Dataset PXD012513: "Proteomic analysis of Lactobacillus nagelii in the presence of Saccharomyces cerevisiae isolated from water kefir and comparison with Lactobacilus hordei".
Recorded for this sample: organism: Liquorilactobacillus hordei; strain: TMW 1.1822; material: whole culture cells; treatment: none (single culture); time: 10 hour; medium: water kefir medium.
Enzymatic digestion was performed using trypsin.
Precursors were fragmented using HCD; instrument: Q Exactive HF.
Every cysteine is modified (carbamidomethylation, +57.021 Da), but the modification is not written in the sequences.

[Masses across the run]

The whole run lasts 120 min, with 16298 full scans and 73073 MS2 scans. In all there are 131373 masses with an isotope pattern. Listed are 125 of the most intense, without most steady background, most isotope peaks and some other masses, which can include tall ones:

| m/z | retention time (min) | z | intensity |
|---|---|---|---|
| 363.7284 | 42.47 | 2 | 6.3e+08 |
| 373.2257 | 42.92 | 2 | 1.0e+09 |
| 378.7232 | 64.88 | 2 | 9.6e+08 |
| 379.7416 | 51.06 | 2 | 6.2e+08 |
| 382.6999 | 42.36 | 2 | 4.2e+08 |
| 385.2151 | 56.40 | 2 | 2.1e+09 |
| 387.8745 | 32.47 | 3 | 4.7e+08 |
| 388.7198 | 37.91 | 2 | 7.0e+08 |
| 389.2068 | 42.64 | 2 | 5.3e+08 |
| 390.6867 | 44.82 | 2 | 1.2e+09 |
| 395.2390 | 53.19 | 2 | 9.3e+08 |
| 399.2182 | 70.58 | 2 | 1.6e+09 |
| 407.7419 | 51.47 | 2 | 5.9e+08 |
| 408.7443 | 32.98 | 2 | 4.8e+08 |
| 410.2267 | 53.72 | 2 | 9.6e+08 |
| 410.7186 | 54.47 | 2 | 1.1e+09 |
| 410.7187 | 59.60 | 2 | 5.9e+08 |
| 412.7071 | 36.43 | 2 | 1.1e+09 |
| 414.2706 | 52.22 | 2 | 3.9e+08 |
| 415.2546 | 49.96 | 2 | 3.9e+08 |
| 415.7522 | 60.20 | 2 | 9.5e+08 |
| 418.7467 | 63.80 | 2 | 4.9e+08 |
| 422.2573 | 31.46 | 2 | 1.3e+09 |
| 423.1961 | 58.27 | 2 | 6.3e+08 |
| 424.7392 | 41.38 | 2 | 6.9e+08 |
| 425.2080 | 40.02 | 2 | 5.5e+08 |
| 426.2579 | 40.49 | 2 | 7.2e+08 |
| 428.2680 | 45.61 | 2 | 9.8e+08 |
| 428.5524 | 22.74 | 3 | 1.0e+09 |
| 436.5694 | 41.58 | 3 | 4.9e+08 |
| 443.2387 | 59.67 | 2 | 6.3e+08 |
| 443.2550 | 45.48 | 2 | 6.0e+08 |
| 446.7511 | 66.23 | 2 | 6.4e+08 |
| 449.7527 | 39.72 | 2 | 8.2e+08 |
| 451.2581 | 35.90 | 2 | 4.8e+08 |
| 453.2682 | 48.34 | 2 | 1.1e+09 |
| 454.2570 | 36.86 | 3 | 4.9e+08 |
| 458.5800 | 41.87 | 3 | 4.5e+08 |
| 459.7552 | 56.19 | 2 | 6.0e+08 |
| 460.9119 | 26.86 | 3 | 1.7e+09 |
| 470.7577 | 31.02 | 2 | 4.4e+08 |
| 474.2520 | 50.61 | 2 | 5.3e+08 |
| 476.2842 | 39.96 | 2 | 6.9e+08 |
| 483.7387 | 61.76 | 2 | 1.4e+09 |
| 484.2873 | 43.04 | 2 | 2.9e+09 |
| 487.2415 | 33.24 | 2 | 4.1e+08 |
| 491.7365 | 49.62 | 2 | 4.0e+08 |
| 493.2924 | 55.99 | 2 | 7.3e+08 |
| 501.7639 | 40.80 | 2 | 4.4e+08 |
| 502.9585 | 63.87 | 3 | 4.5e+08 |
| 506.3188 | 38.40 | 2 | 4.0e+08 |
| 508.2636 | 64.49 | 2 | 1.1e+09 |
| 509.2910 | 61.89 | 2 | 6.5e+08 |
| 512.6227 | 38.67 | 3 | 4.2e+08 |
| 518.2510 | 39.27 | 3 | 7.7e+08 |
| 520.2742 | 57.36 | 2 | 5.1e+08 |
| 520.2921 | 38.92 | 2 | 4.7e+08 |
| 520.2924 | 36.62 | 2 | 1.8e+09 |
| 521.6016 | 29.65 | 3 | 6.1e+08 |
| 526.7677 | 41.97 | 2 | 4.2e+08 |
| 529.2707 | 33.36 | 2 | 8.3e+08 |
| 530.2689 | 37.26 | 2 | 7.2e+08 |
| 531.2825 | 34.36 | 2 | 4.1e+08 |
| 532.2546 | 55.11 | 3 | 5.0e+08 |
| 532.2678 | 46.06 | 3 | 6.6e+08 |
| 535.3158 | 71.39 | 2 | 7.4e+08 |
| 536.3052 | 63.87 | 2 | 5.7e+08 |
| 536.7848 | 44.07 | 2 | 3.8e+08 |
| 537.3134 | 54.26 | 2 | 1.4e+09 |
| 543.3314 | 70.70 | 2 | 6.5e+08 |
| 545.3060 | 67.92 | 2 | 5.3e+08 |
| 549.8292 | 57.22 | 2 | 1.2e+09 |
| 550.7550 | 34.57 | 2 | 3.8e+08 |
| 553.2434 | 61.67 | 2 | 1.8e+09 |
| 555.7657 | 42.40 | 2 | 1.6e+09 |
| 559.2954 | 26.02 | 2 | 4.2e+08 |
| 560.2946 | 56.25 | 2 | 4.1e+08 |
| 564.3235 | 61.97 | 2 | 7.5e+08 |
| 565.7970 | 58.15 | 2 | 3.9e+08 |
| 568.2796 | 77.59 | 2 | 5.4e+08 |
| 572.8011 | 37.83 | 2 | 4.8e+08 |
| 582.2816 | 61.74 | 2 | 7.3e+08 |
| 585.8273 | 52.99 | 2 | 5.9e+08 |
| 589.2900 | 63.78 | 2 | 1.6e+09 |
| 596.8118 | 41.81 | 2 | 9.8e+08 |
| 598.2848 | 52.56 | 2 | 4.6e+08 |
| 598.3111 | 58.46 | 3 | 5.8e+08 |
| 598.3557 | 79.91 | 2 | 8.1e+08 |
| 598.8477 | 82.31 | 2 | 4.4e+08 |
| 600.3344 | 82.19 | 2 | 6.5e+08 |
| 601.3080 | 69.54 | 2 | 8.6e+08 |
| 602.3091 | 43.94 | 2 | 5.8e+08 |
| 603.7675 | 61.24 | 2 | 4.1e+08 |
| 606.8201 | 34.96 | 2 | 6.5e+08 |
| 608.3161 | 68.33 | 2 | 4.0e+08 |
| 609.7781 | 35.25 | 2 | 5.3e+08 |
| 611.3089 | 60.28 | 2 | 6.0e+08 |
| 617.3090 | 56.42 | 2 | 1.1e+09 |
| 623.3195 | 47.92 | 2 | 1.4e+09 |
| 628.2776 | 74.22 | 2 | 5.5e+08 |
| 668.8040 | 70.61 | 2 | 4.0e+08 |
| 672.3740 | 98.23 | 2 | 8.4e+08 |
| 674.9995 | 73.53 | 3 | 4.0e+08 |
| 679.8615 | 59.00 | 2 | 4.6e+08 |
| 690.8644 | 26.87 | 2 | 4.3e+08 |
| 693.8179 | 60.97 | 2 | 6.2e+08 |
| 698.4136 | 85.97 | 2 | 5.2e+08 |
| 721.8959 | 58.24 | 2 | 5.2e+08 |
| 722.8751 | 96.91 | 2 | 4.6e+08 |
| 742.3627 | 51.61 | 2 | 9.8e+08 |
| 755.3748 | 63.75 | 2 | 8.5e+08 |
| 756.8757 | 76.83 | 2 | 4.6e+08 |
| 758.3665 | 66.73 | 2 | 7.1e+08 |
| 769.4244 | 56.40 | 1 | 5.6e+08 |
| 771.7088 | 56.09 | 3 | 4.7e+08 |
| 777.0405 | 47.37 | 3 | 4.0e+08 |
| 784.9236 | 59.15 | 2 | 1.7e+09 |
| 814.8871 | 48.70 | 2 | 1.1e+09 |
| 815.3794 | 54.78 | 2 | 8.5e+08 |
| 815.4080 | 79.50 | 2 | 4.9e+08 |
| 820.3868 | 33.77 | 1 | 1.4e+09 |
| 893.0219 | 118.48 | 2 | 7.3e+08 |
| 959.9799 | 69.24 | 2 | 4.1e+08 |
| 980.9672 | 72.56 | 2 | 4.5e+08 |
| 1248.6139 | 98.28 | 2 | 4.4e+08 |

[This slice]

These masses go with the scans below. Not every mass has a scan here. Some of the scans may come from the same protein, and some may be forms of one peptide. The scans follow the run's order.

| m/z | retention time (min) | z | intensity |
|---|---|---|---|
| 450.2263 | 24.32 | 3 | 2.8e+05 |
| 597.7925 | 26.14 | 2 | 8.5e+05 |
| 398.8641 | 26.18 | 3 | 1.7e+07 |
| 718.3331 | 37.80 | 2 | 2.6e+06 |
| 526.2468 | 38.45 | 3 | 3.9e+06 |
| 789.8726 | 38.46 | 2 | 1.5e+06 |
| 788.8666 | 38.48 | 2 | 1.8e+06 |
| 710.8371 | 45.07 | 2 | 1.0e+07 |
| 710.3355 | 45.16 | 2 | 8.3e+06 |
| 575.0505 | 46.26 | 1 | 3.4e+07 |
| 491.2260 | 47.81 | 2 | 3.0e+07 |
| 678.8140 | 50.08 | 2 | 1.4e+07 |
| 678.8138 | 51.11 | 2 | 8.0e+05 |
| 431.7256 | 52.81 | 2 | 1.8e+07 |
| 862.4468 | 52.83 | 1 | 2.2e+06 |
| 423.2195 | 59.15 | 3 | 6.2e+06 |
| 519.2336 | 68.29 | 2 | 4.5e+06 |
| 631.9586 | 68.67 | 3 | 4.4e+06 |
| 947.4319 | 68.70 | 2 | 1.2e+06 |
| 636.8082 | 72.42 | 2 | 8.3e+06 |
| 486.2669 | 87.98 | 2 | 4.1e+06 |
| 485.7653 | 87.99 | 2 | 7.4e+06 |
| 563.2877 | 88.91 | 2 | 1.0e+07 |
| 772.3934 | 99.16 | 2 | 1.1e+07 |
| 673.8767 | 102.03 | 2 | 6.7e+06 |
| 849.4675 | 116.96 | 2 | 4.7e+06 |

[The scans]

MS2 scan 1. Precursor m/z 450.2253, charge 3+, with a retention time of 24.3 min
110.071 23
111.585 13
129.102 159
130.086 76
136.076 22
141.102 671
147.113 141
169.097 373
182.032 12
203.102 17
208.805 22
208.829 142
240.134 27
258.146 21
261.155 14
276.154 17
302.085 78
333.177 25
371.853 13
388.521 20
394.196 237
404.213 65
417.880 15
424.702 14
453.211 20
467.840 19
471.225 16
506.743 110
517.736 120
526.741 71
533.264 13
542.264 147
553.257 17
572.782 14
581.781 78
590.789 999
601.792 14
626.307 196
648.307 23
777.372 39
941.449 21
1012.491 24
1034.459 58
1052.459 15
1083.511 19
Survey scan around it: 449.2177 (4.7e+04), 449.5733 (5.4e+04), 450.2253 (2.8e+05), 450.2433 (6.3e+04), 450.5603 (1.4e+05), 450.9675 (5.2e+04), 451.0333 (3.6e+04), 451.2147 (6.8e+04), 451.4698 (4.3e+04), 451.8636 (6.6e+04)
ID: PAPAAHRDEAGEK
Posterior probability: 99%
Assignments: y1 = 147.11 | y2 = 276.15 | y3 = 333.18 | y4 = 404.21 | y5 = 533.26 | y8 = 941.45 | y8^2 = 471.23 | y9 = 1012.49 | y9^2 = 506.74 | y10 = 1083.51 | y10^2 = 542.26 | y11^2 = 590.79 | y11^3 = 394.20 | y12^2 = 626.31 | b2 = 169.10 | y1-H2O = 129.10 | y1-NH3 = 130.09 | y2-H2O = 258.15 | y11-H2O^2 = 581.78 | a2 = 141.10 | APA internal = 240.13 | H immonium = 110.07

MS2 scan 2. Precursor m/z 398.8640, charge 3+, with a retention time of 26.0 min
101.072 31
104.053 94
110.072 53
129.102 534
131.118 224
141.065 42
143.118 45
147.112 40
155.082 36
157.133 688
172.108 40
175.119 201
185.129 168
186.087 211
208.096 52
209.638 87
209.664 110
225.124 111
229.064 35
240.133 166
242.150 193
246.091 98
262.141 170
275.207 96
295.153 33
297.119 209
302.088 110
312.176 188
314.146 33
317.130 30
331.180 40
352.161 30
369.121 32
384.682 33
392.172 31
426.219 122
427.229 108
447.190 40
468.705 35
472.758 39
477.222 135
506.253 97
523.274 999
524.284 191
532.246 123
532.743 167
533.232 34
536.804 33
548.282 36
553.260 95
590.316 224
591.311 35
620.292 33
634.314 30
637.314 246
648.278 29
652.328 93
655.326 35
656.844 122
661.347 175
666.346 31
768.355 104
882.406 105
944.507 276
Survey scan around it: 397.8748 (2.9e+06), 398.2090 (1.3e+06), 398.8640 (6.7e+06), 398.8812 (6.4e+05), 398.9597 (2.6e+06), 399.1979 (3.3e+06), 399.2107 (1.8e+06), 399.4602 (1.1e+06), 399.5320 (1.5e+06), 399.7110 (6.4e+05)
ID: IQANMNPNHR
Posterior probability: 99%
Assignments: y1 = 175.12 | y2 = 312.18 | y3 = 426.22 | y4 = 523.27 | y4^2 = 262.14 | y5 = 637.31 | y6 = 768.36 | y6^2 = 384.68 | y7 = 882.41 | y8^2 = 477.22 | b2 = 242.15 | b4 = 427.23 | y2-NH3 = 295.15 | y4-NH3 = 506.25 | y5-NH3 = 620.29 | y8-NH3^2 = 468.71 | y9-NH3^2 = 532.74 | b2-NH3 = 225.12 | QAN internal = 314.15 | Q immonium = 101.07 | M immonium = 104.05 | H immonium = 110.07

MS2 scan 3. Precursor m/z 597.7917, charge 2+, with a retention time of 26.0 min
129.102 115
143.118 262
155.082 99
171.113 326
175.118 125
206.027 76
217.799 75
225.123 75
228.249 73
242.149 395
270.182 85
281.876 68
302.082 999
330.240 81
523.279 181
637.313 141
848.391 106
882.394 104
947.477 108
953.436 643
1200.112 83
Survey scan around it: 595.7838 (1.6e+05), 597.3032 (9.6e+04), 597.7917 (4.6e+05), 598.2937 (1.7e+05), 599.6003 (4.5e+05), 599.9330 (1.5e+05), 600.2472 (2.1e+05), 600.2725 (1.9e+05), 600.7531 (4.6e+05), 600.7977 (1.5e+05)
The same neutral mass as scan 2, in a different charge state and at about the same time. Recurring here: scan 2's b2, y1, y4, y5 and y7.
ID: IQANMNPNHR
Posterior probability: 99%
Assignments: y1 = 175.12 | y4 = 523.28 | y5 = 637.31 | y7 = 882.39 | y8 = 953.44 | b2 = 242.15 | b2-NH3 = 225.12

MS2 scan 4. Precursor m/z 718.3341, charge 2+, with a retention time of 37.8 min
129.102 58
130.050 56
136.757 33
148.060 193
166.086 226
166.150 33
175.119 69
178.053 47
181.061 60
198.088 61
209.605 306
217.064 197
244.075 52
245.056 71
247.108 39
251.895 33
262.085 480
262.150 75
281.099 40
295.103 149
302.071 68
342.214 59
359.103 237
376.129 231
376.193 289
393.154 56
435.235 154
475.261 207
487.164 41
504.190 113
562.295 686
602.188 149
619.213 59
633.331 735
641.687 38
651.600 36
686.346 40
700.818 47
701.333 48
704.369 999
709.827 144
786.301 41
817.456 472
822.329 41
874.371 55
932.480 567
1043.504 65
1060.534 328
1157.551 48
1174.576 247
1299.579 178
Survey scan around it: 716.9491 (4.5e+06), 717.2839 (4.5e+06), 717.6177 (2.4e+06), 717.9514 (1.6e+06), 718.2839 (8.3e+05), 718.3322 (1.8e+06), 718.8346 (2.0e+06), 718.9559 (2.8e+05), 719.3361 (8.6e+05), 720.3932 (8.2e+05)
ID: M[Oxidation]NNQDLAASVNSR
Posterior probability: 99%
Assignments: y1 = 175.12 | y2 = 262.15 | y3 = 376.19 | y4 = 475.26 | y5 = 562.30 | y6 = 633.33 | y7 = 704.37 | y8 = 817.46 | y9 = 932.48 | y10 = 1060.53 | y11 = 1174.58 | b2 = 262.09 | b3 = 376.13 | b4 = 504.19 | b5 = 619.21 | b8 = 874.37 | y10-NH3 = 1043.50 | y11-NH3 = 1157.55 | b2-CH4SO = 198.09 | b2-H2O = 244.08 | b2-NH3 = 245.06 | b3-NH3 = 359.10 | b4-NH3 = 487.16 | b5-NH3 = 602.19 | b7-NH3 = 786.30 | precursor-NH3^2 = 709.83

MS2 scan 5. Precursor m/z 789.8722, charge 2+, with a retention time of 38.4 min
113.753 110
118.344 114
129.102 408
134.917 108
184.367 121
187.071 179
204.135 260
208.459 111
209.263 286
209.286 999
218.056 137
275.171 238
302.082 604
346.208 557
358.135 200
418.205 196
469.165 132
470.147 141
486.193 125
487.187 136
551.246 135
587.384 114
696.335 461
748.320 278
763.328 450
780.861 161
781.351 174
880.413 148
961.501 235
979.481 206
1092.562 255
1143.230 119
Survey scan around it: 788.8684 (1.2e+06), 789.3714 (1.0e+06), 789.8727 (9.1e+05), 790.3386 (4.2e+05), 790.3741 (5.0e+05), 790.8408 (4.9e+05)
ID: DAGNQMDEEKIAAGK with an M+2 precursor
Posterior probability: 99%
Assignments: y2 = 204.14 | y3 = 275.17 | y4 = 346.21 | y6 = 587.38 | b2 = 187.07 | b4 = 358.14 | b5 = 486.19 | y1-H2O = 129.10 | b5-NH3 = 469.17

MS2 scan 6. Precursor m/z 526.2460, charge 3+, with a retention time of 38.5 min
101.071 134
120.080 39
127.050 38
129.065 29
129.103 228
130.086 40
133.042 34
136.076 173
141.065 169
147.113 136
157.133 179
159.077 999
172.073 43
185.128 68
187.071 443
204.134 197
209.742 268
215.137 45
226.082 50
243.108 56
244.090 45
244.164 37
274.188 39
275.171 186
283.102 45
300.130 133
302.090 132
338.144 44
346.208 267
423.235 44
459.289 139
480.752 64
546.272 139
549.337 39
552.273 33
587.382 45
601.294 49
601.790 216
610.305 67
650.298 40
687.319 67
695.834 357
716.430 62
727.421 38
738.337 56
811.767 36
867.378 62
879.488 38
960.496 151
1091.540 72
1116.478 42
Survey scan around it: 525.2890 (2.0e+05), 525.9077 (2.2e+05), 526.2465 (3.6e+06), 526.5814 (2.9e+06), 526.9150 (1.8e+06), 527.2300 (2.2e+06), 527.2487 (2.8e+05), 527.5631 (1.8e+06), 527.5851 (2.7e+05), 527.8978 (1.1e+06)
ID: DAGNQMDEEKIAAGK
Posterior probability: 99%
Assignments: y1 = 147.11 | y2 = 204.13 | y3 = 275.17 | y4 = 346.21 | y5 = 459.29 | y6 = 587.38 | y7 = 716.43 | y8^2 = 423.24 | y9 = 960.50 | y9^2 = 480.75 | y10 = 1091.54 | y10^2 = 546.27 | y11^2 = 610.31 | y13^2 = 695.83 | b2 = 187.07 | b3 = 244.09 | y1-H2O = 129.10 | y1-NH3 = 130.09 | y11-H2O^2 = 601.29 | y11-NH3^2 = 601.79 | y13-NH3^2 = 687.32 | b3-H2O = 226.08 | a2 = 159.08 | AG internal = 129.07 | IA-CO internal = 157.13 | GN internal = 172.07 | IA internal = 185.13 | NQ internal = 243.11 | GNQ internal = 300.13 | Q immonium = 101.07

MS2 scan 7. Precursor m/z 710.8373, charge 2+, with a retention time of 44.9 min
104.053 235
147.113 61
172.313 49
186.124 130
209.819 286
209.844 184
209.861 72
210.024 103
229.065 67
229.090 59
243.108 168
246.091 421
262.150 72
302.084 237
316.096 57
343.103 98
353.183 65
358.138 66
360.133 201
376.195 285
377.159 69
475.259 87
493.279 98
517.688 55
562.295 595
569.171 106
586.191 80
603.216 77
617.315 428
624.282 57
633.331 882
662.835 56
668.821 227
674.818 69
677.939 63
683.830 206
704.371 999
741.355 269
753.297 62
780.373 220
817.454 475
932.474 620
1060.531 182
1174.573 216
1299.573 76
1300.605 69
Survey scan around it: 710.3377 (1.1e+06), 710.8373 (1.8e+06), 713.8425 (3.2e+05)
ID: MNNQDLAASVNSR with an M+1 precursor
Posterior probability: 99%
Assignments: y2 = 262.15 | y3 = 376.20 | y4 = 475.26 | y5 = 562.30 | y6 = 633.33 | y7 = 704.37 | y8 = 817.45 | y9 = 932.47 | y10 = 1060.53 | y11 = 1174.57 | b2 = 246.09 | b3 = 360.13 | b5 = 603.22 | b2-NH3 = 229.07 | b3-NH3 = 343.10 | b5-NH3 = 586.19 | NN internal = 229.09 | NQ internal = 243.11 | NQD internal = 358.14 | M immonium = 104.05

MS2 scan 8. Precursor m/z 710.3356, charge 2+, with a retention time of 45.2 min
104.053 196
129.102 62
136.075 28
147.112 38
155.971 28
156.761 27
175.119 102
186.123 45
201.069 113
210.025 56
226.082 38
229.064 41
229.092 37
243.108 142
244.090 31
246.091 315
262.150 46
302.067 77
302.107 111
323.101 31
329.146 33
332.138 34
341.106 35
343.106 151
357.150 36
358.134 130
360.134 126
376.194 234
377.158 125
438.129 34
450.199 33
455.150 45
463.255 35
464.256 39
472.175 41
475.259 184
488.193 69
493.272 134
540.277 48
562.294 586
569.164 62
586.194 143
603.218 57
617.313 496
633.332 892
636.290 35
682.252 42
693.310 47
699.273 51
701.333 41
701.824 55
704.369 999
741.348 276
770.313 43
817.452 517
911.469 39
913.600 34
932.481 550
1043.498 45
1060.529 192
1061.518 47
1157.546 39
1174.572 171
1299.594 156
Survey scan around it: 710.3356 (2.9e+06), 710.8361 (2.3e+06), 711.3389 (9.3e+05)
Compared with scan 4, the neutral mass is about 16.00 Da lighter. The peaks in common include that scan's y4, y5, y6, y7, y8, y9, y10 and y11. Shifted by that mass: that scan's b2 to 246.09, b3 to 360.13, b4 to 488.19, b5 to 603.22.
ID: MNNQDLAASVNSR
Posterior probability: 99%
Assignments: y1 = 175.12 | y2 = 262.15 | y3 = 376.19 | y4 = 475.26 | y5 = 562.29 | y6 = 633.33 | y7 = 704.37 | y8 = 817.45 | y9 = 932.48 | y10 = 1060.53 | y11 = 1174.57 | b2 = 246.09 | b3 = 360.13 | b4 = 488.19 | b5 = 603.22 | y11-NH3 = 1157.55 | b2-NH3 = 229.06 | b3-NH3 = 343.11 | b5-NH3 = 586.19 | b6-NH3 = 699.27 | b7-NH3 = 770.31 | a3 = 332.14 | precursor-H2O^2 = 701.33 | precursor-NH3^2 = 701.82 | NN internal = 229.09 | NQ internal = 243.11 | NNQ internal = 357.15 | NQD internal = 358.13 | NNQD internal = 472.18 | M immonium = 104.05

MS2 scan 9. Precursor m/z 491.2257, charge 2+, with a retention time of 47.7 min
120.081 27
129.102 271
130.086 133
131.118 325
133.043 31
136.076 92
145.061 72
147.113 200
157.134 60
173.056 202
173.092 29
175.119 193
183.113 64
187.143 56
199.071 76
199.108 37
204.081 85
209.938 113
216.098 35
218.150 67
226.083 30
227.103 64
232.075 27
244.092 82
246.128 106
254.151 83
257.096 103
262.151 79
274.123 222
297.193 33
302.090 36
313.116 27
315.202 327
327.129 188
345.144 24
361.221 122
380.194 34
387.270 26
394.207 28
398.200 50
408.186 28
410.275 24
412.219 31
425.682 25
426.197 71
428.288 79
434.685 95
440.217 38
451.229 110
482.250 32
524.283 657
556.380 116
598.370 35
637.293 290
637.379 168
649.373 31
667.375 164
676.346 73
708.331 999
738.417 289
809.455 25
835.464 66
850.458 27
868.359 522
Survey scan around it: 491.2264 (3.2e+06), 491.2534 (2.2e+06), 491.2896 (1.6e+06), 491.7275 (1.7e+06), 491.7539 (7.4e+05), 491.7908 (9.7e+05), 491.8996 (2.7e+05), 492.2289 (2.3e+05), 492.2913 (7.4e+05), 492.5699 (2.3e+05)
ID: ICAGEFER
Posterior probability: 99%
Assignments: y1 = 175.12 | y3 = 451.23 | y5 = 637.29 | y6 = 708.33 | y7 = 868.36 | y7^2 = 434.69 | b2 = 274.12 | y7-H2O^2 = 425.68 | a2 = 246.13 | F immonium = 120.08 | C(cam) immonium = 133.04

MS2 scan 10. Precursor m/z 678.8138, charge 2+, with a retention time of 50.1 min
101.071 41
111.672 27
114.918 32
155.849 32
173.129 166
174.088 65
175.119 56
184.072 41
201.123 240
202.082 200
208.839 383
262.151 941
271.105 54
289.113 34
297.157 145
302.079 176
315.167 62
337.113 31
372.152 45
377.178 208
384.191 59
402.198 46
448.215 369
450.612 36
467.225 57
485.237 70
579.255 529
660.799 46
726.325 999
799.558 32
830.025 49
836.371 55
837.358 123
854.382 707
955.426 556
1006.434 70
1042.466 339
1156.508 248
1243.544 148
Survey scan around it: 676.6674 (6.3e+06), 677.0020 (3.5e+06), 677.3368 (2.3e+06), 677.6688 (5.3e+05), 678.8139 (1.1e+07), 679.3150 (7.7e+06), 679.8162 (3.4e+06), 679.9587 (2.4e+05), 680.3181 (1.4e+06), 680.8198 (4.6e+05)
ID: LSNSTQFMADSR
Posterior probability: 99%
Assignments: y1 = 175.12 | y2 = 262.15 | y3 = 377.18 | y4 = 448.22 | y5 = 579.26 | y6 = 726.33 | y7 = 854.38 | y8 = 955.43 | y9 = 1042.47 | y10 = 1156.51 | y11 = 1243.54 | b2 = 201.12 | b3 = 315.17 | b4 = 402.20 | y7-H2O = 836.37 | y7-NH3 = 837.36 | b3-H2O = 297.16 | b4-H2O = 384.19 | b5-H2O = 485.24 | a2 = 173.13 | SN-CO internal = 174.09 | SN-H2O internal = 184.07 | SN internal = 202.08 | SNS-H2O internal = 271.11 | SNS internal = 289.11 | Q immonium = 101.07

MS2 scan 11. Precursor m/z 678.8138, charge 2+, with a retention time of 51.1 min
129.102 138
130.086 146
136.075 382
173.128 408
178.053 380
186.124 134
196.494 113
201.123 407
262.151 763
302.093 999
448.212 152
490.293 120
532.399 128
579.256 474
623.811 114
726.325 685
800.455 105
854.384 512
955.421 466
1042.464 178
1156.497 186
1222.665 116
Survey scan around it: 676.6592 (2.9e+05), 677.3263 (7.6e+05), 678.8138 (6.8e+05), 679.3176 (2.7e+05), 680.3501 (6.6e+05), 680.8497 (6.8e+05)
Same precursor as scan 10. Recurring here: scan 10's b2, y2, y4, y5, y6, y7, y9 and y10.
ID: LSNSTQFMADSR
Posterior probability: 99%
Assignments: y2 = 262.15 | y4 = 448.21 | y5 = 579.26 | y6 = 726.33 | y7 = 854.38 | y9 = 1042.46 | y10 = 1156.50 | b2 = 201.12 | a2 = 173.13

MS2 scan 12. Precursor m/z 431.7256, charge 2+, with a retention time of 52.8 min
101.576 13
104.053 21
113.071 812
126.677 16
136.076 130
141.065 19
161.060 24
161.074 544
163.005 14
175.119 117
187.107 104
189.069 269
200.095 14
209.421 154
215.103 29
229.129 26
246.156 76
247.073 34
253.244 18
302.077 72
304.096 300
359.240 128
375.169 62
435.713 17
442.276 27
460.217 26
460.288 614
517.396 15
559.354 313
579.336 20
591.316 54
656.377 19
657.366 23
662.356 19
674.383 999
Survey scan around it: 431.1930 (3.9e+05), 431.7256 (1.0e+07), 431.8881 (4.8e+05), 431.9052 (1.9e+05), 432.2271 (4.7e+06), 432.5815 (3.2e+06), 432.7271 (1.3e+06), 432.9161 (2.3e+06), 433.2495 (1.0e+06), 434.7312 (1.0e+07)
ID: GMDVTLAR
Posterior probability: 99%
Assignments: y1 = 175.12 | y2 = 246.16 | y3 = 359.24 | y4 = 460.29 | y5 = 559.35 | y6 = 674.38 | b2 = 189.07 | b3 = 304.10 | y2-NH3 = 229.13 | y4-H2O = 442.28 | y6-H2O = 656.38 | a2 = 161.07 | DV-CO internal = 187.11 | DV internal = 215.10 | MD internal = 247.07 | M immonium = 104.05

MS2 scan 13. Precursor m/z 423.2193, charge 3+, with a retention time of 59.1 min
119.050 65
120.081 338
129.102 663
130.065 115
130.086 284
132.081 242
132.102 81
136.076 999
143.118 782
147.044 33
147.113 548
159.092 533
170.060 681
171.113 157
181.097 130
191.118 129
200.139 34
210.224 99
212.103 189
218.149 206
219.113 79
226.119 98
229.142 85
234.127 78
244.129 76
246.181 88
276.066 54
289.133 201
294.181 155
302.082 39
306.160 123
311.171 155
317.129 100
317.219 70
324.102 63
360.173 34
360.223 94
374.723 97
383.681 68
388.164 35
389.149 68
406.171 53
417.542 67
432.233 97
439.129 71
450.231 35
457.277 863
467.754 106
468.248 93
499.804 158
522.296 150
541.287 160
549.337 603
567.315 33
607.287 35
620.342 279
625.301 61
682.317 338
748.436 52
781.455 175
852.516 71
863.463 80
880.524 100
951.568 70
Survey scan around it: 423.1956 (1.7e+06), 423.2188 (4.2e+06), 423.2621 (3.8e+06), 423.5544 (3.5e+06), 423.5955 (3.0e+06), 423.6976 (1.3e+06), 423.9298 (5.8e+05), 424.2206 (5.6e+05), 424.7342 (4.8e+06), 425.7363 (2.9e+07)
ID: WFADKYPNVK
Posterior probability: 99%
Assignments: y1 = 147.11 | y2 = 246.18 | y3 = 360.22 | y4 = 457.28 | y4^2 = 229.14 | y5 = 620.34 | y6 = 748.44 | y6^2 = 374.72 | y7 = 863.46 | y7^2 = 432.23 | y8^2 = 467.75 | y9^2 = 541.29 | y1-H2O = 129.10 | y1-NH3 = 130.09 | a2 = 306.16 | precursor-NH3^3 = 417.54 | FA-CO internal = 191.12 | PN internal = 212.10 | FA internal = 219.11 | DK internal = 244.13 | PNV internal = 311.17 | F immonium = 120.08 | Y immonium = 136.08 | W immonium = 159.09

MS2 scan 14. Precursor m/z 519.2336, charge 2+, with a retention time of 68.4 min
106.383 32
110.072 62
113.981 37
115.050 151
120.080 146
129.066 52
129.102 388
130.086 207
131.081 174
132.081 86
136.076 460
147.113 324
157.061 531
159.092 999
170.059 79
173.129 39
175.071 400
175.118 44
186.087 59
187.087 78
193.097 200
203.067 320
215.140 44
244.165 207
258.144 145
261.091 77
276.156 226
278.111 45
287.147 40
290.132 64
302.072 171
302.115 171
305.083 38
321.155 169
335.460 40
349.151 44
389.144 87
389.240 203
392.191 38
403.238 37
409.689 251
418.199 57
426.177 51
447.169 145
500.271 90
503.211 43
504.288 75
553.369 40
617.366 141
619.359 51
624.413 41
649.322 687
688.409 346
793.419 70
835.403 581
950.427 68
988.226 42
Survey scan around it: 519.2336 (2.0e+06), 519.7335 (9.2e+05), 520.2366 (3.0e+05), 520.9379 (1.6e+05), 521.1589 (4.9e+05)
ID: SDWMEIEK
Posterior probability: 99%
Assignments: y1 = 147.11 | y2 = 276.16 | y3 = 389.24 | y5 = 649.32 | y6 = 835.40 | y6^2 = 418.20 | y7 = 950.43 | b2 = 203.07 | b3 = 389.14 | y1-H2O = 129.10 | y1-NH3 = 130.09 | y2-H2O = 258.14 | y4-H2O = 500.27 | y6-NH3^2 = 409.69 | a2 = 175.07 | ME internal = 261.09 | DW internal = 302.12 | WME internal = 447.17 | W immonium = 159.09
Another precursor seems to contribute: AGGYAIM[Oxidation]LPK (2+, m/z 518.78): b2 = 129.07 | b3 = 186.09 | y2 = 244.17 | b4 = 349.15 | y4 = 504.29 | y5 = 617.37 | y6 = 688.41

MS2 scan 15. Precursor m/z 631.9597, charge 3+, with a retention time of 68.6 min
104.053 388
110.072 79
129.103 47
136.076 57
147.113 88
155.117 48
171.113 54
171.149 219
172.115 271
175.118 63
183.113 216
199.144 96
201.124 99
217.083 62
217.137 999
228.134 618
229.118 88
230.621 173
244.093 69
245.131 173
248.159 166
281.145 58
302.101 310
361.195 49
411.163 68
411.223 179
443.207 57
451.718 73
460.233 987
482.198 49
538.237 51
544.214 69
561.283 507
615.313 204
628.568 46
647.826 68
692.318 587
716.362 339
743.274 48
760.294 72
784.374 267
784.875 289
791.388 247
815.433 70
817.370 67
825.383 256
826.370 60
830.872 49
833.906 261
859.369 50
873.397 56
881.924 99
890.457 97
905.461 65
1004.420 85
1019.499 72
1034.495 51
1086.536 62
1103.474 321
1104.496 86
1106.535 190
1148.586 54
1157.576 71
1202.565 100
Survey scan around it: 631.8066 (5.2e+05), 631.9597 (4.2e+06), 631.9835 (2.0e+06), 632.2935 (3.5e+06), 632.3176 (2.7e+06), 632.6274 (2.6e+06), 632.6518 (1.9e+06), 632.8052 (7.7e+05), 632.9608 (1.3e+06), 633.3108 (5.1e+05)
ID: MLNEYHSEVVMTPMGR
Posterior probability: 99%
Assignments: y1 = 175.12 | y4 = 460.23 | y4^2 = 230.62 | y5 = 561.28 | y5^2 = 281.15 | y6 = 692.32 | y7 = 791.39 | y8 = 890.46 | y9 = 1019.50 | y10 = 1106.54 | y14^2 = 825.38 | y15^2 = 881.92 | b2 = 245.13 | b8 = 1004.42 | b9 = 1103.47 | b10 = 1202.57 | y4-NH3 = 443.21 | y15-NH3^2 = 873.40 | a2 = 217.14 | VV-CO internal = 171.15 | VV internal = 199.14 | EV-CO internal = 201.12 | SE internal = 217.08 | EV internal = 229.12 | NE internal = 244.09 | NEYH internal = 544.21 | M immonium = 104.05 | H immonium = 110.07 | Y immonium = 136.08
Another precursor seems to contribute: GAVVGTDHAAEAVTGFYTK (3+, m/z 631.98): y1 = 147.11 | b3 = 228.13 | y2 = 248.16 | y3 = 411.22 | y5 = 615.31 | y6 = 716.36 | y7 = 815.43 | y11 = 1157.58

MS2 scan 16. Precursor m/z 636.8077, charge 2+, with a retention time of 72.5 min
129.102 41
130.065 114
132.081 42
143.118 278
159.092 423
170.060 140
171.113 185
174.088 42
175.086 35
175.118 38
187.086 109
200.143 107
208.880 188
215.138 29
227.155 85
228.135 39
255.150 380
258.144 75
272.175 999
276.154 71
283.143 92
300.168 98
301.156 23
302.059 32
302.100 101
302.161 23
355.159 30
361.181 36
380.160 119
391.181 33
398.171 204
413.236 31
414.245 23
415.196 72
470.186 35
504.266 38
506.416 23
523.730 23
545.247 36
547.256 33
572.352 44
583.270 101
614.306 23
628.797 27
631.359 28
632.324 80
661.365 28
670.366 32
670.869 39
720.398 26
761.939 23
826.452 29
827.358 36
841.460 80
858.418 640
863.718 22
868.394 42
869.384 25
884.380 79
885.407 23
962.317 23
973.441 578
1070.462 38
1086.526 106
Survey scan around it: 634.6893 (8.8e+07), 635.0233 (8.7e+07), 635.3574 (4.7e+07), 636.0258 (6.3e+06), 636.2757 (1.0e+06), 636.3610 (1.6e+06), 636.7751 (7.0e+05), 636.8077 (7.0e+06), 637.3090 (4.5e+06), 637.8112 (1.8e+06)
ID: WIDPEQLDEK
Posterior probability: 99%
Assignments: y2 = 276.15 | y3 = 391.18 | y4 = 504.27 | y5 = 632.32 | y7 = 858.42 | y8 = 973.44 | y9 = 1086.53 | b2 = 300.17 | b3 = 415.20 | y1-H2O = 129.10 | y2-H2O = 258.14 | y5-H2O = 614.31 | a2 = 272.18 | PEQ internal = 355.16 | DPEQ internal = 470.19 | PEQLD internal = 583.27 | W immonium = 159.09

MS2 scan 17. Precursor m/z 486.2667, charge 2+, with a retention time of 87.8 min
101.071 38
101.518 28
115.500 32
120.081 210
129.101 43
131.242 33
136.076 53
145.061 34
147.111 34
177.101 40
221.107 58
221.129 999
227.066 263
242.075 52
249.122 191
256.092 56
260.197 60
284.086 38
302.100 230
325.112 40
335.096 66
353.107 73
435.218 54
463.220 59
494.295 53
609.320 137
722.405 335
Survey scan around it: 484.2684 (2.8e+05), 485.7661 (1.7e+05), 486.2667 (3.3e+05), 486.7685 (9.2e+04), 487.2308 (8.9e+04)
ID: TFLDAYLK with an M+1 precursor
Posterior probability: 99%
Assignments: y1 = 147.11 | y2 = 260.20 | y4 = 494.30 | y5 = 609.32 | y6 = 722.41 | b2 = 249.12 | y1-H2O = 129.10 | a2 = 221.13 | F immonium = 120.08 | Y immonium = 136.08

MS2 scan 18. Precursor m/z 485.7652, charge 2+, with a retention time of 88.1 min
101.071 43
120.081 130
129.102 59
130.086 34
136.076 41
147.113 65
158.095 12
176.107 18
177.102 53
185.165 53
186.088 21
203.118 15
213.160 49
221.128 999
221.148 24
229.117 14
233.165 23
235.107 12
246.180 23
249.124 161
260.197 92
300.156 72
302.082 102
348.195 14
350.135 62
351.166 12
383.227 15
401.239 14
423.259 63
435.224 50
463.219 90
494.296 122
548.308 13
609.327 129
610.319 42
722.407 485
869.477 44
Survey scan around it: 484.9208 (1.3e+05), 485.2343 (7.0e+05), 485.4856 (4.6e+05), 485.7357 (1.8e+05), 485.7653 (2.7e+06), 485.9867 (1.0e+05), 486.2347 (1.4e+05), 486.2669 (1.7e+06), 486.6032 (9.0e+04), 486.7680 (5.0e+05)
ID: TFLDAYLK
Posterior probability: 99%
Assignments: y1 = 147.11 | y2 = 260.20 | y3 = 423.26 | y4 = 494.30 | y5 = 609.33 | y6 = 722.41 | y7 = 869.48 | b2 = 249.12 | y1-H2O = 129.10 | y1-NH3 = 130.09 | a2 = 221.13 | LD internal = 229.12 | AY internal = 235.11 | LDA internal = 300.16 | DAY internal = 350.14 | LDAY internal = 463.22 | F immonium = 120.08 | Y immonium = 136.08

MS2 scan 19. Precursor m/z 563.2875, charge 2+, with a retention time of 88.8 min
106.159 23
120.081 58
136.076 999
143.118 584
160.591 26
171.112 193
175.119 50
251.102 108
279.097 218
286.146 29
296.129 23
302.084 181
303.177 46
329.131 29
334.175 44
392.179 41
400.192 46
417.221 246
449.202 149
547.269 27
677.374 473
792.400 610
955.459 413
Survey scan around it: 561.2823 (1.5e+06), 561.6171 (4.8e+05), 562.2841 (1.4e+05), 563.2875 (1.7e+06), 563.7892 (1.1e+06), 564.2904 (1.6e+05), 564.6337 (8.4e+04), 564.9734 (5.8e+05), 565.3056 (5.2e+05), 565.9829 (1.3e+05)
ID: GLYDIFNQR
Posterior probability: 99%
Assignments: y1 = 175.12 | y2 = 303.18 | y3 = 417.22 | y5 = 677.37 | y6 = 792.40 | y7 = 955.46 | b2 = 171.11 | b3 = 334.18 | b4 = 449.20 | y2-NH3 = 286.15 | y3-NH3 = 400.19 | y4-NH3 = 547.27 | a2 = 143.12 | YD-CO internal = 251.10 | YD internal = 279.10 | LYD internal = 392.18 | F immonium = 120.08 | Y immonium = 136.08

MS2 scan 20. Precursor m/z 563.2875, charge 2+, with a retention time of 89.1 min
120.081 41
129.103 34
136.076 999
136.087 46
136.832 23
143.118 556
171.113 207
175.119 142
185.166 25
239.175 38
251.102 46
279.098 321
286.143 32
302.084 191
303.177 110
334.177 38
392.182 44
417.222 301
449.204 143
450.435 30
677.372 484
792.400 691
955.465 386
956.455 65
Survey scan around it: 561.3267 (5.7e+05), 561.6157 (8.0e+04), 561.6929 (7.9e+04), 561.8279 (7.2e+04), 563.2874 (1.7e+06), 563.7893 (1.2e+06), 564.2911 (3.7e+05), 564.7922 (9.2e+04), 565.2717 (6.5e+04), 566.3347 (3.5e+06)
Same precursor as scan 19 and at about the same time. Recurring here: scan 19's b3, b4, y1, y2, y3, y5, y6 and y7.
ID: GLYDIFNQR
Posterior probability: 99%
Assignments: y1 = 175.12 | y2 = 303.18 | y3 = 417.22 | y5 = 677.37 | y6 = 792.40 | y7 = 955.47 | b2 = 171.11 | b3 = 334.18 | b4 = 449.20 | a2 = 143.12 | YD-CO internal = 251.10 | YD internal = 279.10 | LYD internal = 392.18 | F immonium = 120.08 | Y immonium = 136.08

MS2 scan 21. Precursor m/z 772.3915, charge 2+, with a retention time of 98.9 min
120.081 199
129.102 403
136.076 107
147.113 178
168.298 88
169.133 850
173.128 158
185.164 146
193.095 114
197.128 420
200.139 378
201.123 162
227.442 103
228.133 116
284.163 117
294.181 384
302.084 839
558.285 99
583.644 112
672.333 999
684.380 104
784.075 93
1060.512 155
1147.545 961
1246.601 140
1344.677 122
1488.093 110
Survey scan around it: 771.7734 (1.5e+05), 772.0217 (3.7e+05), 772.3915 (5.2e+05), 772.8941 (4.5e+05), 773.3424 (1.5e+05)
ID: ISPVSNDFSGFVFK
Posterior probability: 99%
Assignments: y1 = 147.11 | y2 = 294.18 | y6 = 684.38 | y9 = 1060.51 | y10 = 1147.55 | y11 = 1246.60 | y12^2 = 672.33 | b2 = 201.12 | y1-H2O = 129.10 | a2 = 173.13 | PV-CO internal = 169.13 | PV internal = 197.13 | SPV internal = 284.16 | F immonium = 120.08

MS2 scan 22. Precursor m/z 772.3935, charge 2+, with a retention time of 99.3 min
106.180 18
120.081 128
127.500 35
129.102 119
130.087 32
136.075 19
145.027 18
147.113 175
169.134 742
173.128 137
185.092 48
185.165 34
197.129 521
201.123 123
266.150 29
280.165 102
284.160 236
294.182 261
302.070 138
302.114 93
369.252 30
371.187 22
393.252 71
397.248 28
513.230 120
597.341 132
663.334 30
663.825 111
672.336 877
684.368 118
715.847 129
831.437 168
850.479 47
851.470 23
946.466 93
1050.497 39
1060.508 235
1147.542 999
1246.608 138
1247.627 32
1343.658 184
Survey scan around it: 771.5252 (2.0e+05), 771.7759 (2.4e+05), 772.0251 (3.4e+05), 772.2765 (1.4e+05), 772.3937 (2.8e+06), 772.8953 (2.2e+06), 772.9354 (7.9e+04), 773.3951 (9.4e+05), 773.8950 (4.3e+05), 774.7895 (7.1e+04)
The same precursor as scan 21 and at about the same time. Recurring here: that scan's b2, y1, y2, y6, y9, y10, y11 and y12^2.
ID: ISPVSNDFSGFVFK
Posterior probability: 99%
Assignments: y1 = 147.11 | y2 = 294.18 | y3 = 393.25 | y5 = 597.34 | y6 = 684.37 | y7 = 831.44 | y8 = 946.47 | y9 = 1060.51 | y10 = 1147.54 | y11 = 1246.61 | y12 = 1343.66 | y12^2 = 672.34 | y13^2 = 715.85 | b2 = 201.12 | b4 = 397.25 | y1-H2O = 129.10 | y1-NH3 = 130.09 | y12-H2O^2 = 663.33 | y12-NH3^2 = 663.83 | b3-H2O = 280.17 | a2 = 173.13 | a4 = 369.25 | PV-CO internal = 169.13 | SP internal = 185.09 | PV internal = 197.13 | SPV-H2O internal = 266.15 | SPV internal = 284.16 | PVSND internal = 513.23 | F immonium = 120.08

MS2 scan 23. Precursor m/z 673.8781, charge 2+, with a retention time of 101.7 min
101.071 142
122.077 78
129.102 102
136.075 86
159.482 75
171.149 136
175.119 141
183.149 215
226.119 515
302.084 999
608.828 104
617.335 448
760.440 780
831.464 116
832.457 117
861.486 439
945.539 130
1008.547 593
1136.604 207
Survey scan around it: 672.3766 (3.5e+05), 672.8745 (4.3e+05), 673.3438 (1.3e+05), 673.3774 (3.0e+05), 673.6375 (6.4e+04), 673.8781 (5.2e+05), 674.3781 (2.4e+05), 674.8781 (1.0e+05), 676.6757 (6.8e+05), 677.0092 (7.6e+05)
ID: LPQFTPEIFVR
Posterior probability: 99%
Assignments: y1 = 175.12 | y6 = 760.44 | y7 = 861.49 | y8 = 1008.55 | y9 = 1136.60 | y10^2 = 617.34 | y10-NH3^2 = 608.83 | a2 = 183.15 | PQ internal = 226.12 | Q immonium = 101.07

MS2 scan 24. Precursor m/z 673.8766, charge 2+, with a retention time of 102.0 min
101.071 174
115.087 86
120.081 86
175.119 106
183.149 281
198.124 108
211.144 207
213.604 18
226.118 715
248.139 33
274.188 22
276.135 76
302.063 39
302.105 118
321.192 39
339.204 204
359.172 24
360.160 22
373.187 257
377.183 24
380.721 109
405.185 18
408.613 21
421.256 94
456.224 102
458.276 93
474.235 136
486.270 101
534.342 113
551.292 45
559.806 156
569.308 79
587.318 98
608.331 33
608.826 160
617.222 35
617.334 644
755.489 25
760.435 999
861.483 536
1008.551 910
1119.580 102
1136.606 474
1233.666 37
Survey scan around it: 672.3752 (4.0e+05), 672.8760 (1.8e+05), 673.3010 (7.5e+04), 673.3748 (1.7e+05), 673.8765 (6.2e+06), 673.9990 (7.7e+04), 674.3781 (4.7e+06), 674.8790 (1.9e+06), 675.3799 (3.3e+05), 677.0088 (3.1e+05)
Same precursor as scan 23 and at about the same time. Recurring here: scan 23's y1, y6, y7, y8, y9 and y10^2.
ID: LPQFTPEIFVR
Posterior probability: 99%
Assignments: y1 = 175.12 | y2 = 274.19 | y3 = 421.26 | y4 = 534.34 | y6 = 760.44 | y6^2 = 380.72 | y7 = 861.48 | y8 = 1008.55 | y9 = 1136.61 | y10 = 1233.67 | y10^2 = 617.33 | b2 = 211.14 | b3 = 339.20 | b4 = 486.27 | b5 = 587.32 | y9-NH3 = 1119.58 | y9-H2O^2 = 559.81 | y10-H2O^2 = 608.33 | y10-NH3^2 = 608.83 | b3-H2O = 321.19 | b5-H2O = 569.31 | a2 = 183.15 | a4 = 458.28 | PQ-CO internal = 198.12 | PQ internal = 226.12 | QF-CO internal = 248.14 | QF internal = 276.14 | QFT-H2O internal = 359.17 | PQF internal = 373.19 | QFT internal = 377.18 | PQFT internal = 474.24 | Q immonium = 101.07 | F immonium = 120.08

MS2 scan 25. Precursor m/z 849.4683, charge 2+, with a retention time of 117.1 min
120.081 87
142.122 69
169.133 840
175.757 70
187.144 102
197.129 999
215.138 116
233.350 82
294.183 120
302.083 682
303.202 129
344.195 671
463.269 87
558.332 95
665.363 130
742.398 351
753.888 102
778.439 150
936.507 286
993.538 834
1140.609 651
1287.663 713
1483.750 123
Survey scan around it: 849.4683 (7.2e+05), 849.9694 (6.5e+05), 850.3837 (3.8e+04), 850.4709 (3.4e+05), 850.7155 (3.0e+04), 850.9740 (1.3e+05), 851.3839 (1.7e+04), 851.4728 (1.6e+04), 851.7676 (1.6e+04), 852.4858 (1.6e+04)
ID: LTPVFFGSALTNFGVK
Posterior probability: 99%
Assignments: y3 = 303.20 | y6 = 665.36 | y7 = 778.44 | y9 = 936.51 | y10 = 993.54 | y11 = 1140.61 | y12 = 1287.66 | y14^2 = 742.40 | b2 = 215.14 | b5 = 558.33 | b2-H2O = 197.13 | b3-H2O = 294.18 | a2 = 187.14 | PVF internal = 344.20 | F immonium = 120.08

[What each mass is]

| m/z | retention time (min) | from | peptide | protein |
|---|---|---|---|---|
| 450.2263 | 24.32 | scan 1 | PAPAAHRDEAGEK | prfC |
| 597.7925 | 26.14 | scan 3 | IQANMNPNHR | prfC |
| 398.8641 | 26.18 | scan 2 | IQANMNPNHR | prfC |
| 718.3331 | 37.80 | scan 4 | M[Oxidation]NNQDLAASVNSR | prfC |
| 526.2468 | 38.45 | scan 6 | DAGNQMDEEKIAAGK | prfC |
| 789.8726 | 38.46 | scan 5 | DAGNQMDEEKIAAGK with an M+2 precursor | prfC |
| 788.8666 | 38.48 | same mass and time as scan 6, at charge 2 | DAGNQMDEEKIAAGK | prfC |
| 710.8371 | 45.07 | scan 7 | MNNQDLAASVNSR with an M+1 precursor | prfC |
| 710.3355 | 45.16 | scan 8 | MNNQDLAASVNSR | prfC |
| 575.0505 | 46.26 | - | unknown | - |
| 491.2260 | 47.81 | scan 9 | ICAGEFER | prfC |
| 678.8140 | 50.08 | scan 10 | LSNSTQFMADSR | prfC |
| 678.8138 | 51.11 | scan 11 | LSNSTQFMADSR | prfC |
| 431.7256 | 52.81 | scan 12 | GMDVTLAR | prfC |
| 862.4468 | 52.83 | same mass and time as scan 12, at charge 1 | GMDVTLAR | prfC |
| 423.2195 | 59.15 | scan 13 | WFADKYPNVK | prfC |
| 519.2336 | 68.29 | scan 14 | SDWMEIEK | prfC |
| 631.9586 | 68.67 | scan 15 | MLNEYHSEVVMTPMGR | prfC |
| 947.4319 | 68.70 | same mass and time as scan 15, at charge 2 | MLNEYHSEVVMTPMGR | prfC |
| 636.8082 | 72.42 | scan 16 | WIDPEQLDEK | prfC |
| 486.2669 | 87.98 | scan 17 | TFLDAYLK with an M+1 precursor | prfC |
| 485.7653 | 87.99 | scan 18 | TFLDAYLK | prfC |
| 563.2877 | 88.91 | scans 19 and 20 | GLYDIFNQR | prfC |
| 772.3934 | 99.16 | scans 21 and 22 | ISPVSNDFSGFVFK | prfC |
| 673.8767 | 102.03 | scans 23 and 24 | LPQFTPEIFVR | prfC |
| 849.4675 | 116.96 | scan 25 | LTPVFFGSALTNFGVK | prfC |

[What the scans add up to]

- Scans 1, 2, 3, 4, 5, 6, 7, 8, 9, 10, 11, 12, 13, 14, 15, 16, 17, 18, 19, 20, 21, 22, 23, 24 and 25: 16 peptides of Peptide chain release factor 3 (prfC, A0A3S6QVM1, Liquorilactobacillus hordei). These scans cover residues 1-13, 57-64, 181-189, 235-273, 276-312, 320-335, 342-353, 391-401, 454-469, 474-483 and 511-520 of its 525 residues.